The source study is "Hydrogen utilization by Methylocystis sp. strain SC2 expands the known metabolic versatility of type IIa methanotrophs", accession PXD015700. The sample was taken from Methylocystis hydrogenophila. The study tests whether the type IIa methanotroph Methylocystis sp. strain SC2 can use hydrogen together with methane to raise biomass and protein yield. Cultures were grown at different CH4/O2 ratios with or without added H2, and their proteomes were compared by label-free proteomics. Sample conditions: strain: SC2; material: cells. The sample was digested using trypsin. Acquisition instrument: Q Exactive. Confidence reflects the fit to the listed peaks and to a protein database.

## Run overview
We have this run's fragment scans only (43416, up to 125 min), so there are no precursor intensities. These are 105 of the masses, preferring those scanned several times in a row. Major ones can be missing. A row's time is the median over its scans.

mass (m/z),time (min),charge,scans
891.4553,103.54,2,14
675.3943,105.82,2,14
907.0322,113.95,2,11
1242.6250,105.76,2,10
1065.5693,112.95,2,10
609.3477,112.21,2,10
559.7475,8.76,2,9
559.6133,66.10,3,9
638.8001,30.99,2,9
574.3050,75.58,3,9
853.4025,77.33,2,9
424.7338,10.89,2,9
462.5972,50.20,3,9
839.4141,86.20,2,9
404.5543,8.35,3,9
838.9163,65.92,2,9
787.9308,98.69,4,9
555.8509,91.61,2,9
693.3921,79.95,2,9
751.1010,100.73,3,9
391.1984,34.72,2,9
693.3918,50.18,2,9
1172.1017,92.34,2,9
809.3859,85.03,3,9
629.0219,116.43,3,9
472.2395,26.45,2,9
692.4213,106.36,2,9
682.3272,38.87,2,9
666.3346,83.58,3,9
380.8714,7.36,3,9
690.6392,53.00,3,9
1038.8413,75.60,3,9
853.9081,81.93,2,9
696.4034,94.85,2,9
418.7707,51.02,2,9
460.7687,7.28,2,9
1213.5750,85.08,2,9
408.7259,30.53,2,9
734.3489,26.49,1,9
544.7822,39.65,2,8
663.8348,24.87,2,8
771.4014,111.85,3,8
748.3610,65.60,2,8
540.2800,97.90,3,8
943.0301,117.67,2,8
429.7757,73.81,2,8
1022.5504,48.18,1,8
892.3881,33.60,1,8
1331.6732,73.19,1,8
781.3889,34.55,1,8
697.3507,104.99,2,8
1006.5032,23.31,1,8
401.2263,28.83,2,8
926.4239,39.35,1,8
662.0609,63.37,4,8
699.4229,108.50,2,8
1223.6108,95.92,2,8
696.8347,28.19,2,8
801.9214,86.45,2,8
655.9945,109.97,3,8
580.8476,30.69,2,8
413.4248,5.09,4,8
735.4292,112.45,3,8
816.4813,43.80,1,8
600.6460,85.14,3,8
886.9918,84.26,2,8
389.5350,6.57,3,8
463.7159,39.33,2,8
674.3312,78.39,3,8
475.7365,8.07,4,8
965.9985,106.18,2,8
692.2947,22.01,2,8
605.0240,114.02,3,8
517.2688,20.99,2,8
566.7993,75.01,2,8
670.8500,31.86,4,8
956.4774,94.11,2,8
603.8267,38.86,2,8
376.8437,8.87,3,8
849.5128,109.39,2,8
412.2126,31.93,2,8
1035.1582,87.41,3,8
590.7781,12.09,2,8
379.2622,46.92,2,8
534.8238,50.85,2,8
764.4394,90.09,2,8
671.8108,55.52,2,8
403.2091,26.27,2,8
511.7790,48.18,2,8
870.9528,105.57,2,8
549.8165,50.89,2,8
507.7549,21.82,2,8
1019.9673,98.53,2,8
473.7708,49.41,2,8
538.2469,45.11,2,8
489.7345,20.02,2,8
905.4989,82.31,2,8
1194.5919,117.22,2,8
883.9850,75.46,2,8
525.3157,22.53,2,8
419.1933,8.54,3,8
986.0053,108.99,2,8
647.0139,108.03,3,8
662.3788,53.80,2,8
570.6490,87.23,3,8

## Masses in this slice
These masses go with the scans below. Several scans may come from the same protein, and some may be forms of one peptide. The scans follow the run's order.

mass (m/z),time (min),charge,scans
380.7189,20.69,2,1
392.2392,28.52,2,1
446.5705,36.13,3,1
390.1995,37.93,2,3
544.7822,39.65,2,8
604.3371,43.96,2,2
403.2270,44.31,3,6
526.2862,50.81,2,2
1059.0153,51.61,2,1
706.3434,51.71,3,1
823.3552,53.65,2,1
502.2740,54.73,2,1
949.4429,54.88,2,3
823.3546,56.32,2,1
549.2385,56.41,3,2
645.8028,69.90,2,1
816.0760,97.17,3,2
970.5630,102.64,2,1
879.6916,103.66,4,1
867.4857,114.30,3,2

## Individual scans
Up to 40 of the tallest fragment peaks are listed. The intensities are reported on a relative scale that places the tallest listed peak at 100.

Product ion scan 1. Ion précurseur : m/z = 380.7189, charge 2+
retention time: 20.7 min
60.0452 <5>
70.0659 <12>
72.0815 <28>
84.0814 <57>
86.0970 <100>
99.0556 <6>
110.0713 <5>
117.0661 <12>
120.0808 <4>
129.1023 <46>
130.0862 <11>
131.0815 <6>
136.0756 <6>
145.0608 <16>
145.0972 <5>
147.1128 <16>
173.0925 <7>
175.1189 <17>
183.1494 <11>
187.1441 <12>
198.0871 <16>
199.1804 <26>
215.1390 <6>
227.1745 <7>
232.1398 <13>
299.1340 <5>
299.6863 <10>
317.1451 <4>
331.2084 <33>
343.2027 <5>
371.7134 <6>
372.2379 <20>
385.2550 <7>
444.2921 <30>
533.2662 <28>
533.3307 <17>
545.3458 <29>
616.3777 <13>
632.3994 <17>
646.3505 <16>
Putative peptide: GSATLVGR (secure)
From: Argininosuccinate synthase (argG, A0ABX6EJS6, Methylocystis rosea)
Peak assignments: {"imm(L/I)": 86.0970, "y(3)+": 331.2084, "y(4)+": 444.2921, "y(5)+": 545.3458, "imm(V)": 72.0815, "y(1)+": 175.1189, "b(3)-H2O+": 198.0871, "b(2)+": 145.0608, "y(6)+": 616.3777, "y(2)+": 232.1398, "a(2)+": 117.0661, "internal TL-CO": 187.1441, "y(6)-H2O++": 299.6863, "internal AT": 173.0925, "precursor-H2O++": 371.7134, "internal TL": 215.1390, "y(7)-H2O++": 343.2027, "b(4)-H2O+": 299.1340, "imm(S)": 60.0452, "internal AT-CO": 145.0972, "b(4)+": 317.1451}

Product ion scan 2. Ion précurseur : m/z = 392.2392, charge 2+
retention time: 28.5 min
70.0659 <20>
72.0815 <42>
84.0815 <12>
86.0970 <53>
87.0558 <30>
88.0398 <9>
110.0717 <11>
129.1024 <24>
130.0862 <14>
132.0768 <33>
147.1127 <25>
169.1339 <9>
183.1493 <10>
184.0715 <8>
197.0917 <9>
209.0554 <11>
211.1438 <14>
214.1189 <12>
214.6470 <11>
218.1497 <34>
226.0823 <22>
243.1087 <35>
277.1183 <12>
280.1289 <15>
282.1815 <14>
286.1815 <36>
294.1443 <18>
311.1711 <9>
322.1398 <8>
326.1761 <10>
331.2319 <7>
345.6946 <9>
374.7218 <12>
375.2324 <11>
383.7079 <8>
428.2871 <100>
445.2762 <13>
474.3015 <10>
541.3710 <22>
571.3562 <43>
Putative peptide: NQIPIAK (secure)
From: Argininosuccinate synthase (argG, A0ABX6EJS6, Methylocystis rosea)
Peak assignments: {"y(4)+": 428.2871, "imm(L/I)": 86.0970, "b(2)+": 243.1087, "y(2)+": 218.1497, "a(1)+": 87.0558, "y(1)+": 147.1127, "y(1)-H2O+": 129.1024, "b(2)-NH3+": 226.0823, "y(5)+": 541.3710, "imm(P)": 70.0659, "internal PIA": 282.1815, "internal IP": 211.1438, "y(1)-NH3+": 130.0862, "imm(K-NH3)": 84.0815, "y(4)++": 214.6470, "internal IP-CO": 183.1493, "y(3)+": 331.2319}
Looks chimeric with: VNPVLSR (2+), giving b(2)+ 214.1189, b(3)+ 311.1711, y(3)+ 375.2324, y(4)+ 474.3015, y(5)+ 571.3562

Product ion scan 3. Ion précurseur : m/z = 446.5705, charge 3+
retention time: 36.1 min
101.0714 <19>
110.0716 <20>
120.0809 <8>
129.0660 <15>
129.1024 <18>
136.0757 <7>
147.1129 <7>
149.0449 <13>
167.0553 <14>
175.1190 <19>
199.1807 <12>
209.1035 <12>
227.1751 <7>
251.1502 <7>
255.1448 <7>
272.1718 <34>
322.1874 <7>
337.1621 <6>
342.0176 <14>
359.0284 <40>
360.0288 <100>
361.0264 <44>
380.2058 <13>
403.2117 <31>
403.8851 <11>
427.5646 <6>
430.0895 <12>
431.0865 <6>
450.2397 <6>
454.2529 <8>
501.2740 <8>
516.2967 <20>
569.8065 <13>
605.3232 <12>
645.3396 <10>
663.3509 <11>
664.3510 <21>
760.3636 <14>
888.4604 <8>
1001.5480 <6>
Putative peptide: GAAHLKDELMPR (secure)
From: Argininosuccinate synthase (argG, A0ABX6EJS6, Methylocystis rosea)
Peak assignments: {"y(2)+": 272.1718, "y(3)+": 403.2117, "imm(H)": 110.0716, "y(4)+": 516.2967, "y(1)+": 175.1190, "a(2)+": 101.0714, "b(2)+": 129.0660, "y(6)+": 760.3636, "y(9)+++": 380.2058, "y(9)++": 569.8065, "y(10)++": 605.3232, "y(10)+++": 403.8851, "y(5)+": 645.3396, "y(7)+": 888.4604, "y(8)++": 501.2740, "y(2)-NH3+": 255.1448, "internal AHL": 322.1874, "y(11)+++": 427.5646, "y(8)+": 1001.5480, "b(4)+": 337.1621}

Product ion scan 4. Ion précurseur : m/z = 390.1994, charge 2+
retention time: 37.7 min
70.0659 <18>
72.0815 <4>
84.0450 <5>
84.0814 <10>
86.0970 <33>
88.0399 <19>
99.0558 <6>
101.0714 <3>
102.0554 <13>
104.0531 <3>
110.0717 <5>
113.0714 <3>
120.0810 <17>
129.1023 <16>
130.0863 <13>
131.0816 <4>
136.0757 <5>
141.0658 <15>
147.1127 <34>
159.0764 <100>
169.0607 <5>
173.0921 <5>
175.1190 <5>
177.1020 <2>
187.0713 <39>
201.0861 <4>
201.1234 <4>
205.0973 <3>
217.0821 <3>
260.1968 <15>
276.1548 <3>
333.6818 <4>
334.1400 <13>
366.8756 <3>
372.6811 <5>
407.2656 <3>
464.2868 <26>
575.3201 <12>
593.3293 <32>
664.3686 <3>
Putative peptide: DAEGFIK (secure)
From: Argininosuccinate synthase (argG, A0ABX6EJS6, Methylocystis rosea)
Peak assignments: {"a(2)+": 159.0764, "b(2)+": 187.0713, "y(1)+": 147.1127, "imm(L/I)": 86.0970, "y(5)+": 593.3293, "y(4)+": 464.2868, "a(1)+": 88.0399, "imm(F)": 120.0810, "y(1)-H2O+": 129.1023, "y(2)+": 260.1968, "internal EGF": 334.1400, "y(1)-NH3+": 130.0863, "imm(E)": 102.0554, "y(5)-H2O+": 575.3201, "imm(K-NH3)": 84.0814, "imm(E-H2O)": 84.0450, "internal AE-CO": 173.0921, "b(2)-H2O+": 169.0607, "internal AE": 201.0861, "y(3)+": 407.2656, "y(6)+": 664.3686, "internal GF": 205.0973, "internal GF-CO": 177.1020}

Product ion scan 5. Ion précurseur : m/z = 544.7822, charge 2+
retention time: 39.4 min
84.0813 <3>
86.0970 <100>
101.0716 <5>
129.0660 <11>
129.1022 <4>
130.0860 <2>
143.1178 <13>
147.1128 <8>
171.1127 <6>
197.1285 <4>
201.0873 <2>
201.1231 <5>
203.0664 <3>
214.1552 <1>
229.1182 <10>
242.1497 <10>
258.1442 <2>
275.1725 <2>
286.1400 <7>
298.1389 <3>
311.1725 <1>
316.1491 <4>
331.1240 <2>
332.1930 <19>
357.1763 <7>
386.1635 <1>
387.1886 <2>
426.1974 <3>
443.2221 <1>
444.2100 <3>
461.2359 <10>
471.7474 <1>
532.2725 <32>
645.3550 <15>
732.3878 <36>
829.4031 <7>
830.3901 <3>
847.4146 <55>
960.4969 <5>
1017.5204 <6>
Putative peptide: AGLDSLAEGQK (secure)
From: Cold-shock protein (EHO51_08455, A0A3G8M5U5, Methylocystis rosea)
Peak assignments: {"imm(L/I)": 86.0970, "y(8)+": 847.4146, "y(7)+": 732.3878, "y(5)+": 532.2725, "y(3)+": 332.1930, "y(6)+": 645.3550, "internal GL-CO": 143.1178, "b(2)+": 129.0660, "b(3)+": 242.1497, "internal LD": 229.1182, "y(4)+": 461.2359, "y(1)+": 147.1128, "y(8)-H2O+": 829.4031, "internal GLD": 286.1400, "b(4)+": 357.1763, "internal GL": 171.1127, "y(10)+": 1017.5204, "internal SL": 201.1231, "a(2)+": 101.0716, "y(9)+": 960.4969, "y(1)-H2O+": 129.1022, "internal LDS": 316.1491, "internal LDS-H2O": 298.1389, "internal DS": 203.0664, "imm(K-NH3)": 84.0813, "y(8)-NH3+": 830.3901, "b(5)+": 444.2100, "b(5)-H2O+": 426.1974, "internal AE": 201.0873, "y(1)-NH3+": 130.0860, "internal DSLA": 387.1886, "y(2)-NH3+": 258.1442, "y(2)+": 275.1725, "a(3)+": 214.1552, "y(9)-H2O++": 471.7474, "y(4)-H2O+": 443.2221}

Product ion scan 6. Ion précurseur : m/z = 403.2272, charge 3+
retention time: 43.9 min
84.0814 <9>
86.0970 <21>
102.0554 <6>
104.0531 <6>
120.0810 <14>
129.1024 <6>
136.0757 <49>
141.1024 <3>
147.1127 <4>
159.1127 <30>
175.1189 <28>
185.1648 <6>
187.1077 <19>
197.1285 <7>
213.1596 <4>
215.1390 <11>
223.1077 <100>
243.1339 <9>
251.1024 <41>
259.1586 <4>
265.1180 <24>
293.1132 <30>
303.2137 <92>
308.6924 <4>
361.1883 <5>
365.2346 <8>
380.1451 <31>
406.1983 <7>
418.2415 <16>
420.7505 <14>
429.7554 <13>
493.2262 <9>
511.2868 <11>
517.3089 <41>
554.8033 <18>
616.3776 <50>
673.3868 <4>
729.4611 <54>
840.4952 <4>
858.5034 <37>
Putative peptide: VSYELVVDKR (secure)
From: Cold-shock protein (EHO51_08455, A0A3G8M5U5, Methylocystis rosea)
Peak assignments: {"internal SY-CO": 223.1077, "y(2)+": 303.2137, "y(6)+": 729.4611, "y(5)+": 616.3776, "imm(Y)": 136.0757, "y(4)+": 517.3089, "internal SY": 251.1024, "y(7)+": 858.5034, "internal SYE": 380.1451, "internal YE": 293.1132, "a(2)+": 159.1127, "y(1)+": 175.1189, "internal YE-CO": 265.1180, "imm(L/I)": 86.0970, "b(2)+": 187.1077, "y(9)++": 554.8033, "y(3)+": 418.2415, "y(7)-H2O++": 420.7505, "y(7)++": 429.7554, "y(8)++": 511.2868, "internal EL-CO": 215.1390, "imm(K-NH3)": 84.0814, "internal SYEL": 493.2262, "internal EL": 243.1339, "y(6)++": 365.2346, "internal YEL": 406.1983, "imm(E)": 102.0554, "internal LV-CO": 185.1648, "internal LV": 213.1596, "y(5)++": 308.6924, "y(7)-H2O+": 840.4952, "y(4)++": 259.1586}

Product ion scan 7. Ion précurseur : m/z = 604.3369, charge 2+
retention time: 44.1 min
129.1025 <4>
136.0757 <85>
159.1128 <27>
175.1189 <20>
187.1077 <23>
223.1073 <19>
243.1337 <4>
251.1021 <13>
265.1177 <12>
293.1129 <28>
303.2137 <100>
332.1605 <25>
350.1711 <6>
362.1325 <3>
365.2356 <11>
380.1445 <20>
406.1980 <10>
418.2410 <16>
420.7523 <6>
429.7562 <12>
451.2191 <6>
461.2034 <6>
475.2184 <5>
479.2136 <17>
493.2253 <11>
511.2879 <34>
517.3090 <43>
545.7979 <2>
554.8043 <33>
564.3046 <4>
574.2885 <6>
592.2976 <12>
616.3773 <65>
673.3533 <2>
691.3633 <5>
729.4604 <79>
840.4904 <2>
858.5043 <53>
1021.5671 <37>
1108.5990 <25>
The same neutral mass as scan 6, in a different charge state and at about the same time. The peaks in common include scan 6's y(4)+, y(5)+, y(6)+, y(6)++, y(7)+, y(7)++, y(8)++ and y(9)++.
Putative peptide: VSYELVVDKR (secure)
From: Cold-shock protein (EHO51_08455, A0A3G8M5U5, Methylocystis rosea)
Peak assignments: {"y(2)+": 303.2137, "imm(Y)": 136.0757, "y(6)+": 729.4604, "y(5)+": 616.3773, "y(7)+": 858.5043, "y(4)+": 517.3090, "y(8)+": 1021.5671, "y(8)++": 511.2879, "y(9)++": 554.8043, "internal YE": 293.1129, "a(2)+": 159.1128, "y(9)+": 1108.5990, "b(3)-H2O+": 332.1605, "b(2)+": 187.1077, "internal SYE": 380.1445, "y(1)+": 175.1189, "internal SY-CO": 223.1073, "b(4)+": 479.2136, "y(3)+": 418.2410, "internal SY": 251.1021, "internal YE-CO": 265.1177, "b(5)+": 592.2976, "y(7)++": 429.7562, "internal SYEL": 493.2253, "y(6)++": 365.2356, "internal YEL": 406.1980, "a(4)+": 451.2191, "y(7)-H2O++": 420.7523, "b(4)-H2O+": 461.2034, "b(5)-H2O+": 574.2885, "b(3)+": 350.1711, "b(6)+": 691.3633, "internal EL": 243.1337, "a(5)+": 564.3046, "internal SYE-H2O": 362.1325, "y(7)-H2O+": 840.4904, "b(6)-H2O+": 673.3533, "y(9)-H2O++": 545.7979}

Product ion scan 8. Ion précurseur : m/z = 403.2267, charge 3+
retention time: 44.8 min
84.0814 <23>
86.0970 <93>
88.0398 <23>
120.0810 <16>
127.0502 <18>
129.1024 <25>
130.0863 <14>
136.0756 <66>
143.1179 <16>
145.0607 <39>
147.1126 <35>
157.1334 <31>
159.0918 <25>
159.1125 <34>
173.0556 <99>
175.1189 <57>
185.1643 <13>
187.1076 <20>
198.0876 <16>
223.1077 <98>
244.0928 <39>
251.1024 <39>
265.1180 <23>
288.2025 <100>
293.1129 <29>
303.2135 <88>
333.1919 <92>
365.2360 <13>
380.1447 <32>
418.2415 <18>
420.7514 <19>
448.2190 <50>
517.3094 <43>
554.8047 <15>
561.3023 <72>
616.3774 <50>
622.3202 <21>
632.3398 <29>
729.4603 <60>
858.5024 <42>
The same neutral mass as scan 7, at another charge. Recurring here: scan 7's y(2)+, y(3)+, y(4)+, y(5)+, y(6)+, y(6)++, y(7)+ and y(9)++.
Putative peptide: VSYELVVDKR (secure)
From: Cold-shock protein (EHO51_08455, A0A3G8M5U5, Methylocystis rosea)
Peak assignments: {"imm(L/I)": 86.0970, "y(2)+": 303.2135, "imm(Y)": 136.0756, "y(6)+": 729.4603, "y(1)+": 175.1189, "y(5)+": 616.3774, "y(4)+": 517.3094, "y(7)+": 858.5024, "a(2)+": 159.1125, "internal SYE": 380.1447, "imm(D)": 88.0398, "imm(K-NH3)": 84.0814, "b(2)+": 187.1076, "y(7)-H2O++": 420.7514, "y(3)+": 418.2415, "y(9)++": 554.8047, "y(6)++": 365.2360}
Looks chimeric with: DGALDWK (2+), giving y(1)+ 147.1126, b(2)+ 173.0556, b(3)+ 244.0928, y(2)+ 333.1919, y(3)+ 448.2190, y(4)+ 561.3023, y(5)+ 632.3398

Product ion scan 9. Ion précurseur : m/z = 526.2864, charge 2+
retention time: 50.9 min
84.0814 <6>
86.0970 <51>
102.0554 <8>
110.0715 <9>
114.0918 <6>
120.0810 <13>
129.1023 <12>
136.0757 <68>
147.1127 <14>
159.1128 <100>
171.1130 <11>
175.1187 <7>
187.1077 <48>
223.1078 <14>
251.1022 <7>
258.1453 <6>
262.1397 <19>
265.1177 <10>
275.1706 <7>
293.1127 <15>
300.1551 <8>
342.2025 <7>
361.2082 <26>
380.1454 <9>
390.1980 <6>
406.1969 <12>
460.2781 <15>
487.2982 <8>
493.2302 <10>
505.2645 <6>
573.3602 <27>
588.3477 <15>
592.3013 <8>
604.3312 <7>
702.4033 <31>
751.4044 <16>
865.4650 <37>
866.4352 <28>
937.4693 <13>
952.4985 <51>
Relative to scan 8, the neutral mass is about 156.10 Da lighter. The peaks in common include that scan's b(2)+. Shifted by that mass: that scan's y(2)+ to 147.1127 (y(1)+ here), y(3)+ to 262.1397 (y(2)+ here), y(4)+ to 361.2082 (y(3)+ here), y(5)+ to 460.2781 (y(4)+ here), y(6)+ to 573.3602 (y(5)+ here).
Putative peptide: VSYELVVDK (secure)
From: Cold-shock protein (EHO51_08455, A0A3G8M5U5, Methylocystis rosea)
Peak assignments: {"a(2)+": 159.1128, "imm(Y)": 136.0757, "y(8)+": 952.4985, "imm(L/I)": 86.0970, "b(2)+": 187.1077, "y(7)+": 865.4650, "y(6)+": 702.4033, "y(5)+": 573.3602, "y(3)+": 361.2082, "y(2)+": 262.1397, "y(4)+": 460.2781, "internal YE": 293.1127, "internal SY-CO": 223.1078, "y(1)+": 147.1127, "internal YEL": 406.1969, "y(1)-H2O+": 129.1023, "internal SYEL": 493.2302, "internal YE-CO": 265.1177, "internal SYE": 380.1454, "b(5)+": 592.3013, "imm(E)": 102.0554, "internal ELV": 342.2025, "internal SY": 251.1022, "imm(K-NH3)": 84.0814, "internal YELV": 505.2645}

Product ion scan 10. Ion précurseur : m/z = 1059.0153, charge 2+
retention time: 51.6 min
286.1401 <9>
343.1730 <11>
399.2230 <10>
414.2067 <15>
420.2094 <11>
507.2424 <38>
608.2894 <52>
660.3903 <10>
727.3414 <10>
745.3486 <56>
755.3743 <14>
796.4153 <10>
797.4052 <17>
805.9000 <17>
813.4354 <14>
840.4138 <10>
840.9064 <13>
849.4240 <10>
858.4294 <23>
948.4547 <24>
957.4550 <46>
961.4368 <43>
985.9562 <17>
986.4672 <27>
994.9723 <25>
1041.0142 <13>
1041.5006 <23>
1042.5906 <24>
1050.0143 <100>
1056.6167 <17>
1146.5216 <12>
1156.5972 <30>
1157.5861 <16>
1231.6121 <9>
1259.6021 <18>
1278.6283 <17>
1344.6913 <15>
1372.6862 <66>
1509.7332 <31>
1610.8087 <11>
Putative peptide: RGEAPFSTDANLLHTSSEGK (probable)
From: Argininosuccinate synthase (argG, A0ABX6EJS6, Methylocystis rosea)
Peak assignments: {"precursor-H2O++": 1050.0143, "b(13)+": 1372.6862, "y(6)+": 608.2894, "b(18)++": 957.4550, "b(9)+": 961.4368, "y(5)+": 507.2424, "b(14)+": 1509.7332, "y(11)+": 1156.5972, "b(18)-H2O++": 948.4547, "y(8)+": 858.4294, "b(12)+": 1259.6021, "b(15)++": 805.9000, "b(19)++": 985.9562, "b(4)+": 414.2067, "a(13)+": 1344.6913, "b(14)++": 755.3743, "b(16)-NH3++": 840.9064, "b(11)+": 1146.5216, "y(4)+": 420.2094, "b(3)+": 343.1730, "b(15)+": 1610.8087, "b(16)++": 849.4240, "y(8)-H2O+": 840.4138, "b(7)-H2O+": 727.3414, "a(12)+": 1231.6121}

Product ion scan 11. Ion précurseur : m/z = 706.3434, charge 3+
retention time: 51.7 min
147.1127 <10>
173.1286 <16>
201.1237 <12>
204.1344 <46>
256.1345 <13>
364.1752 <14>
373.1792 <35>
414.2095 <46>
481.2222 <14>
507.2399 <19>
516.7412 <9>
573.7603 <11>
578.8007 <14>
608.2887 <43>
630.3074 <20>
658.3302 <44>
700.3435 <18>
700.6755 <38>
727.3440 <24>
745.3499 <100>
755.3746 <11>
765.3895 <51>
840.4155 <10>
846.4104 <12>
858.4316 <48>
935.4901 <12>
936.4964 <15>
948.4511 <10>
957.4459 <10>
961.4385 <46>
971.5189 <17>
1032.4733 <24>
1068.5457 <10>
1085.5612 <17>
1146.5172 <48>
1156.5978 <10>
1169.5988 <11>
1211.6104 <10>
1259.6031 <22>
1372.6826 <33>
Same neutral mass as scan 10, in a different charge state and at about the same time. Recurring here: that scan's b(12)+, b(13)+, b(14)++, b(18)++, y(5)+, y(6)+, y(8)+ and y(11)+.
Putative peptide: RGEAPFSTDANLLHTSSEGK (secure)
From: Argininosuccinate synthase (argG, A0ABX6EJS6, Methylocystis rosea)
Peak assignments: {"b(11)+": 1146.5172, "y(8)+": 858.4316, "b(4)+": 414.2095, "b(9)+": 961.4385, "y(2)+": 204.1344, "b(6)+": 658.3302, "y(6)+": 608.2887, "precursor-NH3+++": 700.6755, "b(13)+": 1372.6826, "b(10)+": 1032.4733, "b(12)+": 1259.6031, "b(12)++": 630.3074, "y(5)+": 507.2399, "precursor-H2O+++": 700.3435, "y(10)+": 1085.5612, "y(9)+": 971.5189, "y(11)++": 578.8007, "b(9)++": 481.2222, "b(5)++": 256.1345, "b(8)+": 846.4104, "b(14)++": 755.3746, "b(11)++": 573.7603, "y(8)-H2O+": 840.4155, "b(18)++": 957.4459, "y(1)+": 147.1127, "y(11)+": 1156.5978, "b(18)-H2O++": 948.4511, "b(10)++": 516.7412}

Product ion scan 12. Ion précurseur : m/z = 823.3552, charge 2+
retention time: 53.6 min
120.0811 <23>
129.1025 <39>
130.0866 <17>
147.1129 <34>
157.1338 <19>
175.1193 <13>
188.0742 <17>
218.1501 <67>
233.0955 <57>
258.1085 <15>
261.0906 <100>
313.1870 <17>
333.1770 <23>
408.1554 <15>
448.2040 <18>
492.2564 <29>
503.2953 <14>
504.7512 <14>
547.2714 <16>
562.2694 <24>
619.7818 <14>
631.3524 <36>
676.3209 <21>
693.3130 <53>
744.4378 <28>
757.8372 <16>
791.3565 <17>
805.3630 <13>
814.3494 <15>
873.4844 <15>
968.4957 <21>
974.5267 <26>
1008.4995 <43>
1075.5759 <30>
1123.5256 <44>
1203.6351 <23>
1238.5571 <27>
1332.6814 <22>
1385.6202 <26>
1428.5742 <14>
Putative peptide: MEFDDGKFEVDDAK (secure)
From: PepSY domain-containing protein (F7D13_11900, A0ABX6ELN7, Methylocystis rosea)
Peak assignments: {"b(2)+": 261.0906, "y(2)+": 218.1501, "a(2)+": 233.0955, "y(12)++": 693.3130, "y(10)+": 1123.5256, "y(9)+": 1008.4995, "y(1)-H2O+": 129.1025, "y(1)+": 147.1129, "y(11)+": 1238.5571, "y(12)+": 1385.6202, "y(10)++": 562.2694, "y(3)+": 333.1770, "imm(F)": 120.0811, "y(6)+": 676.3209, "y(4)+": 448.2040, "y(1)-NH3+": 130.0866, "y(13)++": 757.8372, "y(5)+": 547.2714, "b(3)+": 408.1554, "precursor-H2O++": 814.3494, "y(11)++": 619.7818, "b(12)+": 1428.5742, "y(9)++": 504.7512}

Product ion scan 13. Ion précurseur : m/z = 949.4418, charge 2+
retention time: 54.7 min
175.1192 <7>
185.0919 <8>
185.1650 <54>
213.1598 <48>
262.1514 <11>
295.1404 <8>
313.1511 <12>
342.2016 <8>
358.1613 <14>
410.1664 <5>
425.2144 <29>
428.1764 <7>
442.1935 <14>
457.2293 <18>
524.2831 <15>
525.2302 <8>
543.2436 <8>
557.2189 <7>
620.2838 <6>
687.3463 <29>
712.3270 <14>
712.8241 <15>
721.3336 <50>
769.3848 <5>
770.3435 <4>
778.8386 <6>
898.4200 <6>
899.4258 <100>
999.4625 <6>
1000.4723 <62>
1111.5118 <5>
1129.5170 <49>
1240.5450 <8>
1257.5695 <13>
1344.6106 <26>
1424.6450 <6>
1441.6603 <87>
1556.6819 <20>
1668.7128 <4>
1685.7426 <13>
Putative peptide: VLEDPTNETPDYVYSR (secure)
From: Argininosuccinate synthase (argG, A0ABX6EJS6, Methylocystis rosea)
Peak assignments: {"y(7)+": 899.4258, "y(12)+": 1441.6603, "y(8)+": 1000.4723, "a(2)+": 185.1650, "y(12)++": 721.3336, "y(9)+": 1129.5170, "b(2)+": 213.1598, "y(5)+": 687.3463, "y(3)+": 425.2144, "y(11)+": 1344.6106, "y(13)+": 1556.6819, "b(4)+": 457.2293, "y(12)-NH3++": 712.8241, "y(4)+": 524.2831, "y(12)-H2O++": 712.3270, "internal PTNE": 442.1935, "internal LED": 358.1613, "y(14)+": 1685.7426, "internal PTN": 313.1511, "y(2)+": 262.1514, "internal PTNET": 543.2436, "internal PTN-H2O": 295.1404, "b(3)+": 342.2016, "y(1)+": 175.1192, "internal DPTN": 428.1764, "b(9)+": 999.4625, "b(8)+": 898.4200, "y(12)-NH3+": 1424.6450, "y(9)-H2O+": 1111.5118, "y(14)-NH3+": 1668.7128}

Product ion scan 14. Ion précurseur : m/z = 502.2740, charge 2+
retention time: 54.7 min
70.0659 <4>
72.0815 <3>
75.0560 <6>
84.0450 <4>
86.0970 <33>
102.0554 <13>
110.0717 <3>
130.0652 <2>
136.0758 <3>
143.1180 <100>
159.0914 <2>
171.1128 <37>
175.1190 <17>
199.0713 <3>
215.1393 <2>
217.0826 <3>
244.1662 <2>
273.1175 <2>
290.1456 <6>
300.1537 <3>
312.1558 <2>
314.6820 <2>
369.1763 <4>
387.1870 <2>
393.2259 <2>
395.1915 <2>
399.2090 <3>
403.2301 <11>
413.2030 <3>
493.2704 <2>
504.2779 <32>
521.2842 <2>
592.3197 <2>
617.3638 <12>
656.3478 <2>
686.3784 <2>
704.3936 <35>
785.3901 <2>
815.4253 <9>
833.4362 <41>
Putative peptide: GIESLTLDR (secure)
From: Argininosuccinate synthase (argG, A0ABX6EJS6, Methylocystis rosea)
Peak assignments: {"a(2)+": 143.1180, "y(7)+": 833.4362, "b(2)+": 171.1128, "y(6)+": 704.3936, "imm(L/I)": 86.0970, "y(4)+": 504.2779, "y(1)+": 175.1190, "imm(E)": 102.0554, "y(5)+": 617.3638, "y(3)+": 403.2301, "y(7)-H2O+": 815.4253, "y(2)+": 290.1456, "imm(E-H2O)": 84.0450, "b(4)-H2O+": 369.1763, "internal ES-H2O": 199.0713, "b(3)+": 300.1537, "internal ES": 217.0826, "internal LT": 215.1393, "y(6)-H2O+": 686.3784, "y(2)-NH3+": 273.1175, "precursor-H2O++": 493.2704, "b(4)+": 387.1870}

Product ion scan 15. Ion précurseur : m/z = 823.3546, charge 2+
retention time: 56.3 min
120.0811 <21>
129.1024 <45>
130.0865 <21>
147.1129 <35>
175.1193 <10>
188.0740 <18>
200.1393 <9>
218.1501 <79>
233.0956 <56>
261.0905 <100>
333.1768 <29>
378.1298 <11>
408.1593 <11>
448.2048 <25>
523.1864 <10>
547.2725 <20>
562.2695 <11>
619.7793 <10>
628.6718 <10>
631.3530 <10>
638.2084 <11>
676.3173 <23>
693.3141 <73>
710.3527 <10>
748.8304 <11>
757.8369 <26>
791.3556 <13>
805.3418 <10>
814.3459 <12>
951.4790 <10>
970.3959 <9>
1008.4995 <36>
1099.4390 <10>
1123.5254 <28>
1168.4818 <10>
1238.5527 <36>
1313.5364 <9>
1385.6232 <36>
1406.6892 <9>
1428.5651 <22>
The same precursor as scan 12, but 3 min later. Shared peaks include that scan's y(9)+, y(10)+, y(10)++, y(11)+, y(11)++, y(12)+, y(12)++ and y(13)++.
Putative peptide: MEFDDGKFEVDDAK (secure)
From: PepSY domain-containing protein (F7D13_11900, A0ABX6ELN7, Methylocystis rosea)
Peak assignments: {"b(2)+": 261.0905, "y(2)+": 218.1501, "y(12)++": 693.3141, "a(2)+": 233.0956, "y(1)-H2O+": 129.1024, "y(11)+": 1238.5527, "y(9)+": 1008.4995, "y(12)+": 1385.6232, "y(1)+": 147.1129, "y(3)+": 333.1768, "y(10)+": 1123.5254, "y(13)++": 757.8369, "y(4)+": 448.2048, "y(6)+": 676.3173, "b(12)+": 1428.5651, "imm(F)": 120.0811, "y(1)-NH3+": 130.0865, "y(5)+": 547.2725, "precursor-H2O++": 814.3459, "b(5)+": 638.2084, "b(3)+": 408.1593, "internal FDD": 378.1298, "y(13)-H2O++": 748.8304, "y(10)++": 562.2695, "y(11)++": 619.7793, "b(4)+": 523.1864, "b(9)+": 1099.4390, "y(8)+": 951.4790, "y(2)-H2O+": 200.1393, "b(11)+": 1313.5364, "b(8)+": 970.3959}

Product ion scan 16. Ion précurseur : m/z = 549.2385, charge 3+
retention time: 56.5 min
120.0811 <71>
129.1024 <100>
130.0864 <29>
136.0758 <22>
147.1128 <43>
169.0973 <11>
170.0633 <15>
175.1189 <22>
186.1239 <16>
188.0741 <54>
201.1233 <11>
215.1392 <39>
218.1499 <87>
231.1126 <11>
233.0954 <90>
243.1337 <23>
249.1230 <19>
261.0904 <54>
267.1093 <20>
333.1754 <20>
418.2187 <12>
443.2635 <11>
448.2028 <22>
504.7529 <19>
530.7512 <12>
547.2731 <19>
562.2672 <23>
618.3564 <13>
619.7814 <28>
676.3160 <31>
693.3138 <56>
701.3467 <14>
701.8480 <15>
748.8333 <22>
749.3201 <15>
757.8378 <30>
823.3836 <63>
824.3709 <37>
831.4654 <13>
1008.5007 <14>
The same neutral mass as scan 15, at another charge and at about the same time. Shared peaks include that scan's y(4)+, y(5)+, y(6)+, y(9)+, y(10)++, y(11)++, y(12)++ and y(13)++.
Putative peptide: MEFDDGKFEVDDAK (secure)
From: PepSY domain-containing protein (F7D13_11900, A0ABX6ELN7, Methylocystis rosea)
Peak assignments: {"y(1)-H2O+": 129.1024, "a(2)+": 233.0954, "y(2)+": 218.1499, "imm(F)": 120.0811, "y(7)+": 823.3836, "y(12)++": 693.3138, "b(2)+": 261.0904, "y(1)+": 147.1128, "y(6)+": 676.3160, "y(13)++": 757.8378, "y(1)-NH3+": 130.0864, "y(11)++": 619.7814, "y(10)++": 562.2672, "y(4)+": 448.2028, "y(13)-H2O++": 748.8333, "y(3)+": 333.1754, "y(5)+": 547.2731, "y(9)++": 504.7529, "internal GK": 186.1239, "y(13)-NH3++": 749.3201, "y(9)+": 1008.5007, "y(2)-NH3+": 201.1233}

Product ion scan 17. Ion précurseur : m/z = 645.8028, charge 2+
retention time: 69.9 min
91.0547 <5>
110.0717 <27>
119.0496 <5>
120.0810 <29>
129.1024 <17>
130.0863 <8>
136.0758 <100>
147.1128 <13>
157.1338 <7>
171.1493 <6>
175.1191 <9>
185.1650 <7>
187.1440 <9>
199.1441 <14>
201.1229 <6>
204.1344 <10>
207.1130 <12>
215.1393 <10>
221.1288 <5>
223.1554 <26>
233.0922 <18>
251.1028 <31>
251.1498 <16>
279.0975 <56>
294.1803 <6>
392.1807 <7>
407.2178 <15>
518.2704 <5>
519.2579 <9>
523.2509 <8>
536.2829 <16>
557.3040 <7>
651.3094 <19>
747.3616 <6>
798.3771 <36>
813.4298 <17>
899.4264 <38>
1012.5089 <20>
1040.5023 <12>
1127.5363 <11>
Putative peptide: YDLTFDQNFK (secure)
From: PepSY domain-containing protein (F7D13_11900, A0ABX6ELN7, Methylocystis rosea)
Peak assignments: {"imm(Y)": 136.0758, "b(2)+": 279.0975, "y(7)+": 899.4264, "y(6)+": 798.3771, "a(2)+": 251.1028, "imm(F)": 120.0810, "y(8)+": 1012.5089, "y(5)+": 651.3094, "y(1)-H2O+": 129.1024, "y(4)+": 536.2829, "y(1)+": 147.1128, "y(9)+": 1127.5363, "internal LT": 215.1393, "y(4)-NH3+": 519.2579, "internal LT-CO": 187.1440, "y(1)-NH3+": 130.0863, "b(3)+": 392.1807, "y(2)+": 294.1803, "y(4)-H2O+": 518.2704}

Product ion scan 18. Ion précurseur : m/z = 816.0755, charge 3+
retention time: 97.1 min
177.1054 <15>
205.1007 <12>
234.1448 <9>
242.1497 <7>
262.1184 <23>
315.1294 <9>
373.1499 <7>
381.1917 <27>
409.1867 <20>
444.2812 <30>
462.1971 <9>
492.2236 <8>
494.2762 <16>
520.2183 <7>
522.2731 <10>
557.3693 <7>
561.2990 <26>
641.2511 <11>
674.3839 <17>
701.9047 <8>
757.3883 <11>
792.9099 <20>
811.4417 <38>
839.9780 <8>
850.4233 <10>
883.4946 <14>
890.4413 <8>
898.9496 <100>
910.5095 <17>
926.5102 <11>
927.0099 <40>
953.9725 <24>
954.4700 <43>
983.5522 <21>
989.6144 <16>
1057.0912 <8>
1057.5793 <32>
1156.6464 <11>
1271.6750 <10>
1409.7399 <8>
Putative peptide: GFGFIQPDAGGQDVFVHISAVER (secure)
From: Cold-shock protein (EHO51_08455, A0A3G8M5U5, Methylocystis rosea)
Peak assignments: {"y(17)++": 898.9496, "y(18)-NH3++": 954.4700, "y(7)+": 811.4417, "y(9)+": 1057.5793, "a(4)+": 381.1917, "y(5)+": 561.2990, "y(18)-H2O++": 953.9725, "b(3)+": 262.1184, "b(4)+": 409.1867, "y(15)++": 792.9099, "y(6)+": 674.3839, "y(8)+": 910.5095, "a(5)+": 494.2762, "y(14)++": 757.3883, "y(10)+": 1156.6464, "y(16)++": 850.4233, "y(11)+": 1271.6750, "b(5)+": 522.2731, "y(17)-NH3++": 890.4413, "internal IQ": 242.1497}

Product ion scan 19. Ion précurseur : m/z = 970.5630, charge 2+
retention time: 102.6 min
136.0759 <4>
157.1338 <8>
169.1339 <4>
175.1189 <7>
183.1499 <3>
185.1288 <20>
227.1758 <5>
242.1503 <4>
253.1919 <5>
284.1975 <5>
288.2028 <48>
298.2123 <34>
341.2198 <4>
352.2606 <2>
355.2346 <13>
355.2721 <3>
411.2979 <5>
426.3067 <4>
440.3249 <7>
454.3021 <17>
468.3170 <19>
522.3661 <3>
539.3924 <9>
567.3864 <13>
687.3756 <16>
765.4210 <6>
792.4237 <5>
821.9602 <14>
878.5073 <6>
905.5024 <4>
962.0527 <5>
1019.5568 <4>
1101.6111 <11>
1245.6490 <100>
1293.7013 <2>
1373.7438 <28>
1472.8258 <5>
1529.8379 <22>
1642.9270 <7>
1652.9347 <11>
Putative peptide: ALLLGVKPENIFIEDLR (secure)
From: Argininosuccinate synthase (argG, A0ABX6EJS6, Methylocystis rosea)
Peak assignments: {"y(10)+": 1245.6490, "y(2)+": 288.2028, "b(3)+": 298.2123, "y(11)+": 1373.7438, "y(13)+": 1529.8379, "b(2)+": 185.1288, "b(5)+": 468.3170, "y(11)++": 687.3756, "y(14)++": 821.9602, "b(6)+": 567.3864, "b(15)+": 1652.9347, "a(6)+": 539.3924, "a(2)+": 157.1338, "y(14)+": 1642.9270, "y(1)+": 175.1189, "a(5)+": 440.3249, "y(15)++": 878.5073, "y(13)++": 765.4210, "y(6)+": 792.4237, "precursor-NH3++": 962.0527, "y(12)+": 1472.8258, "internal LL": 227.1758, "internal LLG": 284.1975, "b(4)+": 411.2979, "y(7)+": 905.5024, "y(8)+": 1019.5568}

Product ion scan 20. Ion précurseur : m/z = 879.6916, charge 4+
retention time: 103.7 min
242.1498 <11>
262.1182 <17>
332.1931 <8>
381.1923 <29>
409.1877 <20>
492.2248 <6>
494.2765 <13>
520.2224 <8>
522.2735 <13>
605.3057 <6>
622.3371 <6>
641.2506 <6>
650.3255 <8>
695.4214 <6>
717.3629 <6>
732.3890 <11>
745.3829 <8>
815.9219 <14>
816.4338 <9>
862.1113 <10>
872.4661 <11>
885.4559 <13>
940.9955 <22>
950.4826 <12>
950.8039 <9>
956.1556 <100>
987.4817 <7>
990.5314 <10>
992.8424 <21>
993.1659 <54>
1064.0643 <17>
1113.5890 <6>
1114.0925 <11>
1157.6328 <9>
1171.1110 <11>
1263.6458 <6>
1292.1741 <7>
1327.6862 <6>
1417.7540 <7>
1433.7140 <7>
Compared with scan 18, this peptide measures about 1069.53 Da heavier. Shared peaks include that scan's b(3)+, b(4)+ and b(5)+. Shifted by that mass, divided by the ion's charge: scan 18's y(14)++ to 1292.1741 (y(25)++ here), y(15)++ to 1327.6862 (y(26)++ here), y(17)++ to 1433.7140 (y(28)++ here).
Putative peptide: GFGFIQPDAGGQDVFVHISAVERAGLDSLAEGQK (probable)
From: Cold-shock protein (EHO51_08455, A0A3G8M5U5, Methylocystis rosea)
Peak assignments: {"y(28)+++": 956.1556, "a(4)+": 381.1923, "y(18)++": 940.9955, "b(4)+": 409.1877, "b(3)+": 262.1182, "y(20)++": 1064.0643, "y(16)++": 815.9219, "a(5)+": 494.2765, "b(5)+": 522.2735, "y(26)+++": 885.4559, "internal IQ": 242.1498, "y(7)+": 732.3890, "y(21)++ M+1": 1114.0925, "y(22)++": 1171.1110, "y(17)++": 872.4661, "y(19)++": 990.5314, "y(3)+": 332.1931, "b(6)+": 650.3255, "y(28)++": 1433.7140, "y(25)++": 1292.1741, "y(26)++": 1327.6862, "a(6)+": 622.3371, "y(24)++": 1263.6458, "y(21)++": 1113.5890}

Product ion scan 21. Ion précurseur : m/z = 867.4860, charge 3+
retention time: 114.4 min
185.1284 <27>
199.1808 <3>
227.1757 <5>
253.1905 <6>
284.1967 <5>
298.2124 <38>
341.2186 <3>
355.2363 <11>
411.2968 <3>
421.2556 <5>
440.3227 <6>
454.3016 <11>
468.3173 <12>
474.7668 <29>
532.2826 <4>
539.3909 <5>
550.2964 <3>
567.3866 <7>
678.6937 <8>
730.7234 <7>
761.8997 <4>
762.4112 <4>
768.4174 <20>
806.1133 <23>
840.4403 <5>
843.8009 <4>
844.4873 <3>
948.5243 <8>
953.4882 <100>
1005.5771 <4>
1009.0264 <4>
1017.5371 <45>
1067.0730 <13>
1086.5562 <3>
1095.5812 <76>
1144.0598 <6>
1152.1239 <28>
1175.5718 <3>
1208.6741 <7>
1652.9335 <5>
Relative to scan 19, this peptide measures about 660.32 Da heavier. The peaks in common include that scan's b(2)+, b(3)+, b(4)+, b(5)+, b(6)+ and b(15)+. Shifted by that mass, divided by the ion's charge: that scan's y(2)+ to 948.5243 (y(7)+ here), y(11)++ to 1017.5371 (y(16)++ here), y(13)++ to 1095.5812 (y(18)++ here), y(14)++ to 1152.1239 (y(19)++ here), y(15)++ to 1208.6741 (y(20)++ here).
Putative peptide: ALLLGVKPENIFIEDLREEFVR (secure)
From: Argininosuccinate synthase (argG, A0ABX6EJS6, Methylocystis rosea)
Peak assignments: {"y(15)++": 953.4882, "y(18)++": 1095.5812, "y(16)++": 1017.5371, "b(3)+": 298.2124, "y(7)++": 474.7668, "y(19)++": 1152.1239, "b(2)+": 185.1284, "y(20)+++": 806.1133, "y(19)+++": 768.4174, "y(17)++": 1067.0730, "b(5)+": 468.3173, "y(7)+": 948.5243, "b(6)+": 567.3866, "y(20)++": 1208.6741, "a(5)+": 440.3227, "y(13)++": 840.4403, "a(6)+": 539.3909, "b(15)+": 1652.9335, "y(3)+": 421.2556, "internal LLG": 284.1967, "internal LL": 227.1757, "y(16)-NH3++": 1009.0264, "y(8)++": 532.2826, "y(4)+": 550.2964, "internal LL-CO": 199.1808, "b(4)+": 411.2968, "y(9)-NH3+": 1175.5718}

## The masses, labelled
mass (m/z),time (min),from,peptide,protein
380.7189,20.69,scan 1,GSATLVGR,argG
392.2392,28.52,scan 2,NQIPIAK,argG
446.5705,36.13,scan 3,GAAHLKDELMPR,argG
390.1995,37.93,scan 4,DAEGFIK,argG
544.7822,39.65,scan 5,AGLDSLAEGQK,Cold-shock protein (A0A3G8M5U5)
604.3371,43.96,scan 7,VSYELVVDKR,Cold-shock protein (A0A3G8M5U5)
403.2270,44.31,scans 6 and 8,VSYELVVDKR,Cold-shock protein (A0A3G8M5U5)
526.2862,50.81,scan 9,VSYELVVDK,Cold-shock protein (A0A3G8M5U5)
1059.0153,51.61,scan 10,RGEAPFSTDANLLHTSSEGK,argG
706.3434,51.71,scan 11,RGEAPFSTDANLLHTSSEGK,argG
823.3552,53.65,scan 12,MEFDDGKFEVDDAK,PepSY domain-containing protein (A0ABX6ELN7)
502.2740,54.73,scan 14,GIESLTLDR,argG
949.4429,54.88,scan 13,VLEDPTNETPDYVYSR,argG
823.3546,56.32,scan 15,MEFDDGKFEVDDAK,PepSY domain-containing protein (A0ABX6ELN7)
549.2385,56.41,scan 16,MEFDDGKFEVDDAK,PepSY domain-containing protein (A0ABX6ELN7)
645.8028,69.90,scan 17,YDLTFDQNFK,PepSY domain-containing protein (A0ABX6ELN7)
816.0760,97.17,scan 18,GFGFIQPDAGGQDVFVHISAVER,Cold-shock protein (A0A3G8M5U5)
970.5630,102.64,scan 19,ALLLGVKPENIFIEDLR,argG
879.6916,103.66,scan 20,GFGFIQPDAGGQDVFVHISAVERAGLDSLAEGQK,Cold-shock protein (A0A3G8M5U5)
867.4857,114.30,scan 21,ALLLGVKPENIFIEDLREEFVR,argG

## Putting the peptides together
- Scans 1, 2, 3, 4, 10, 11, 13, 14, 19 and 21: 9 peptides of Argininosuccinate synthase (argG, A0ABX6EJS6, Methylocystis rosea). These scans cover residues 56-77, 170-176, 179-214, 296-316, 356-363 and 387-393 of its 412 residues.
- Scans 5, 6, 7, 8, 9, 18 and 20: 5 peptides of Cold-shock protein (EHO51_08455, A0A3G8M5U5, Methylocystis rosea). These scans cover residues 14-57 of its 70 residues.
- Scans 12, 15, 16 and 17: 2 peptides of PepSY domain-containing protein (F7D13_11900, A0ABX6ELN7, Methylocystis rosea). These scans cover residues 49-62 and 69-78 of its 112 residues.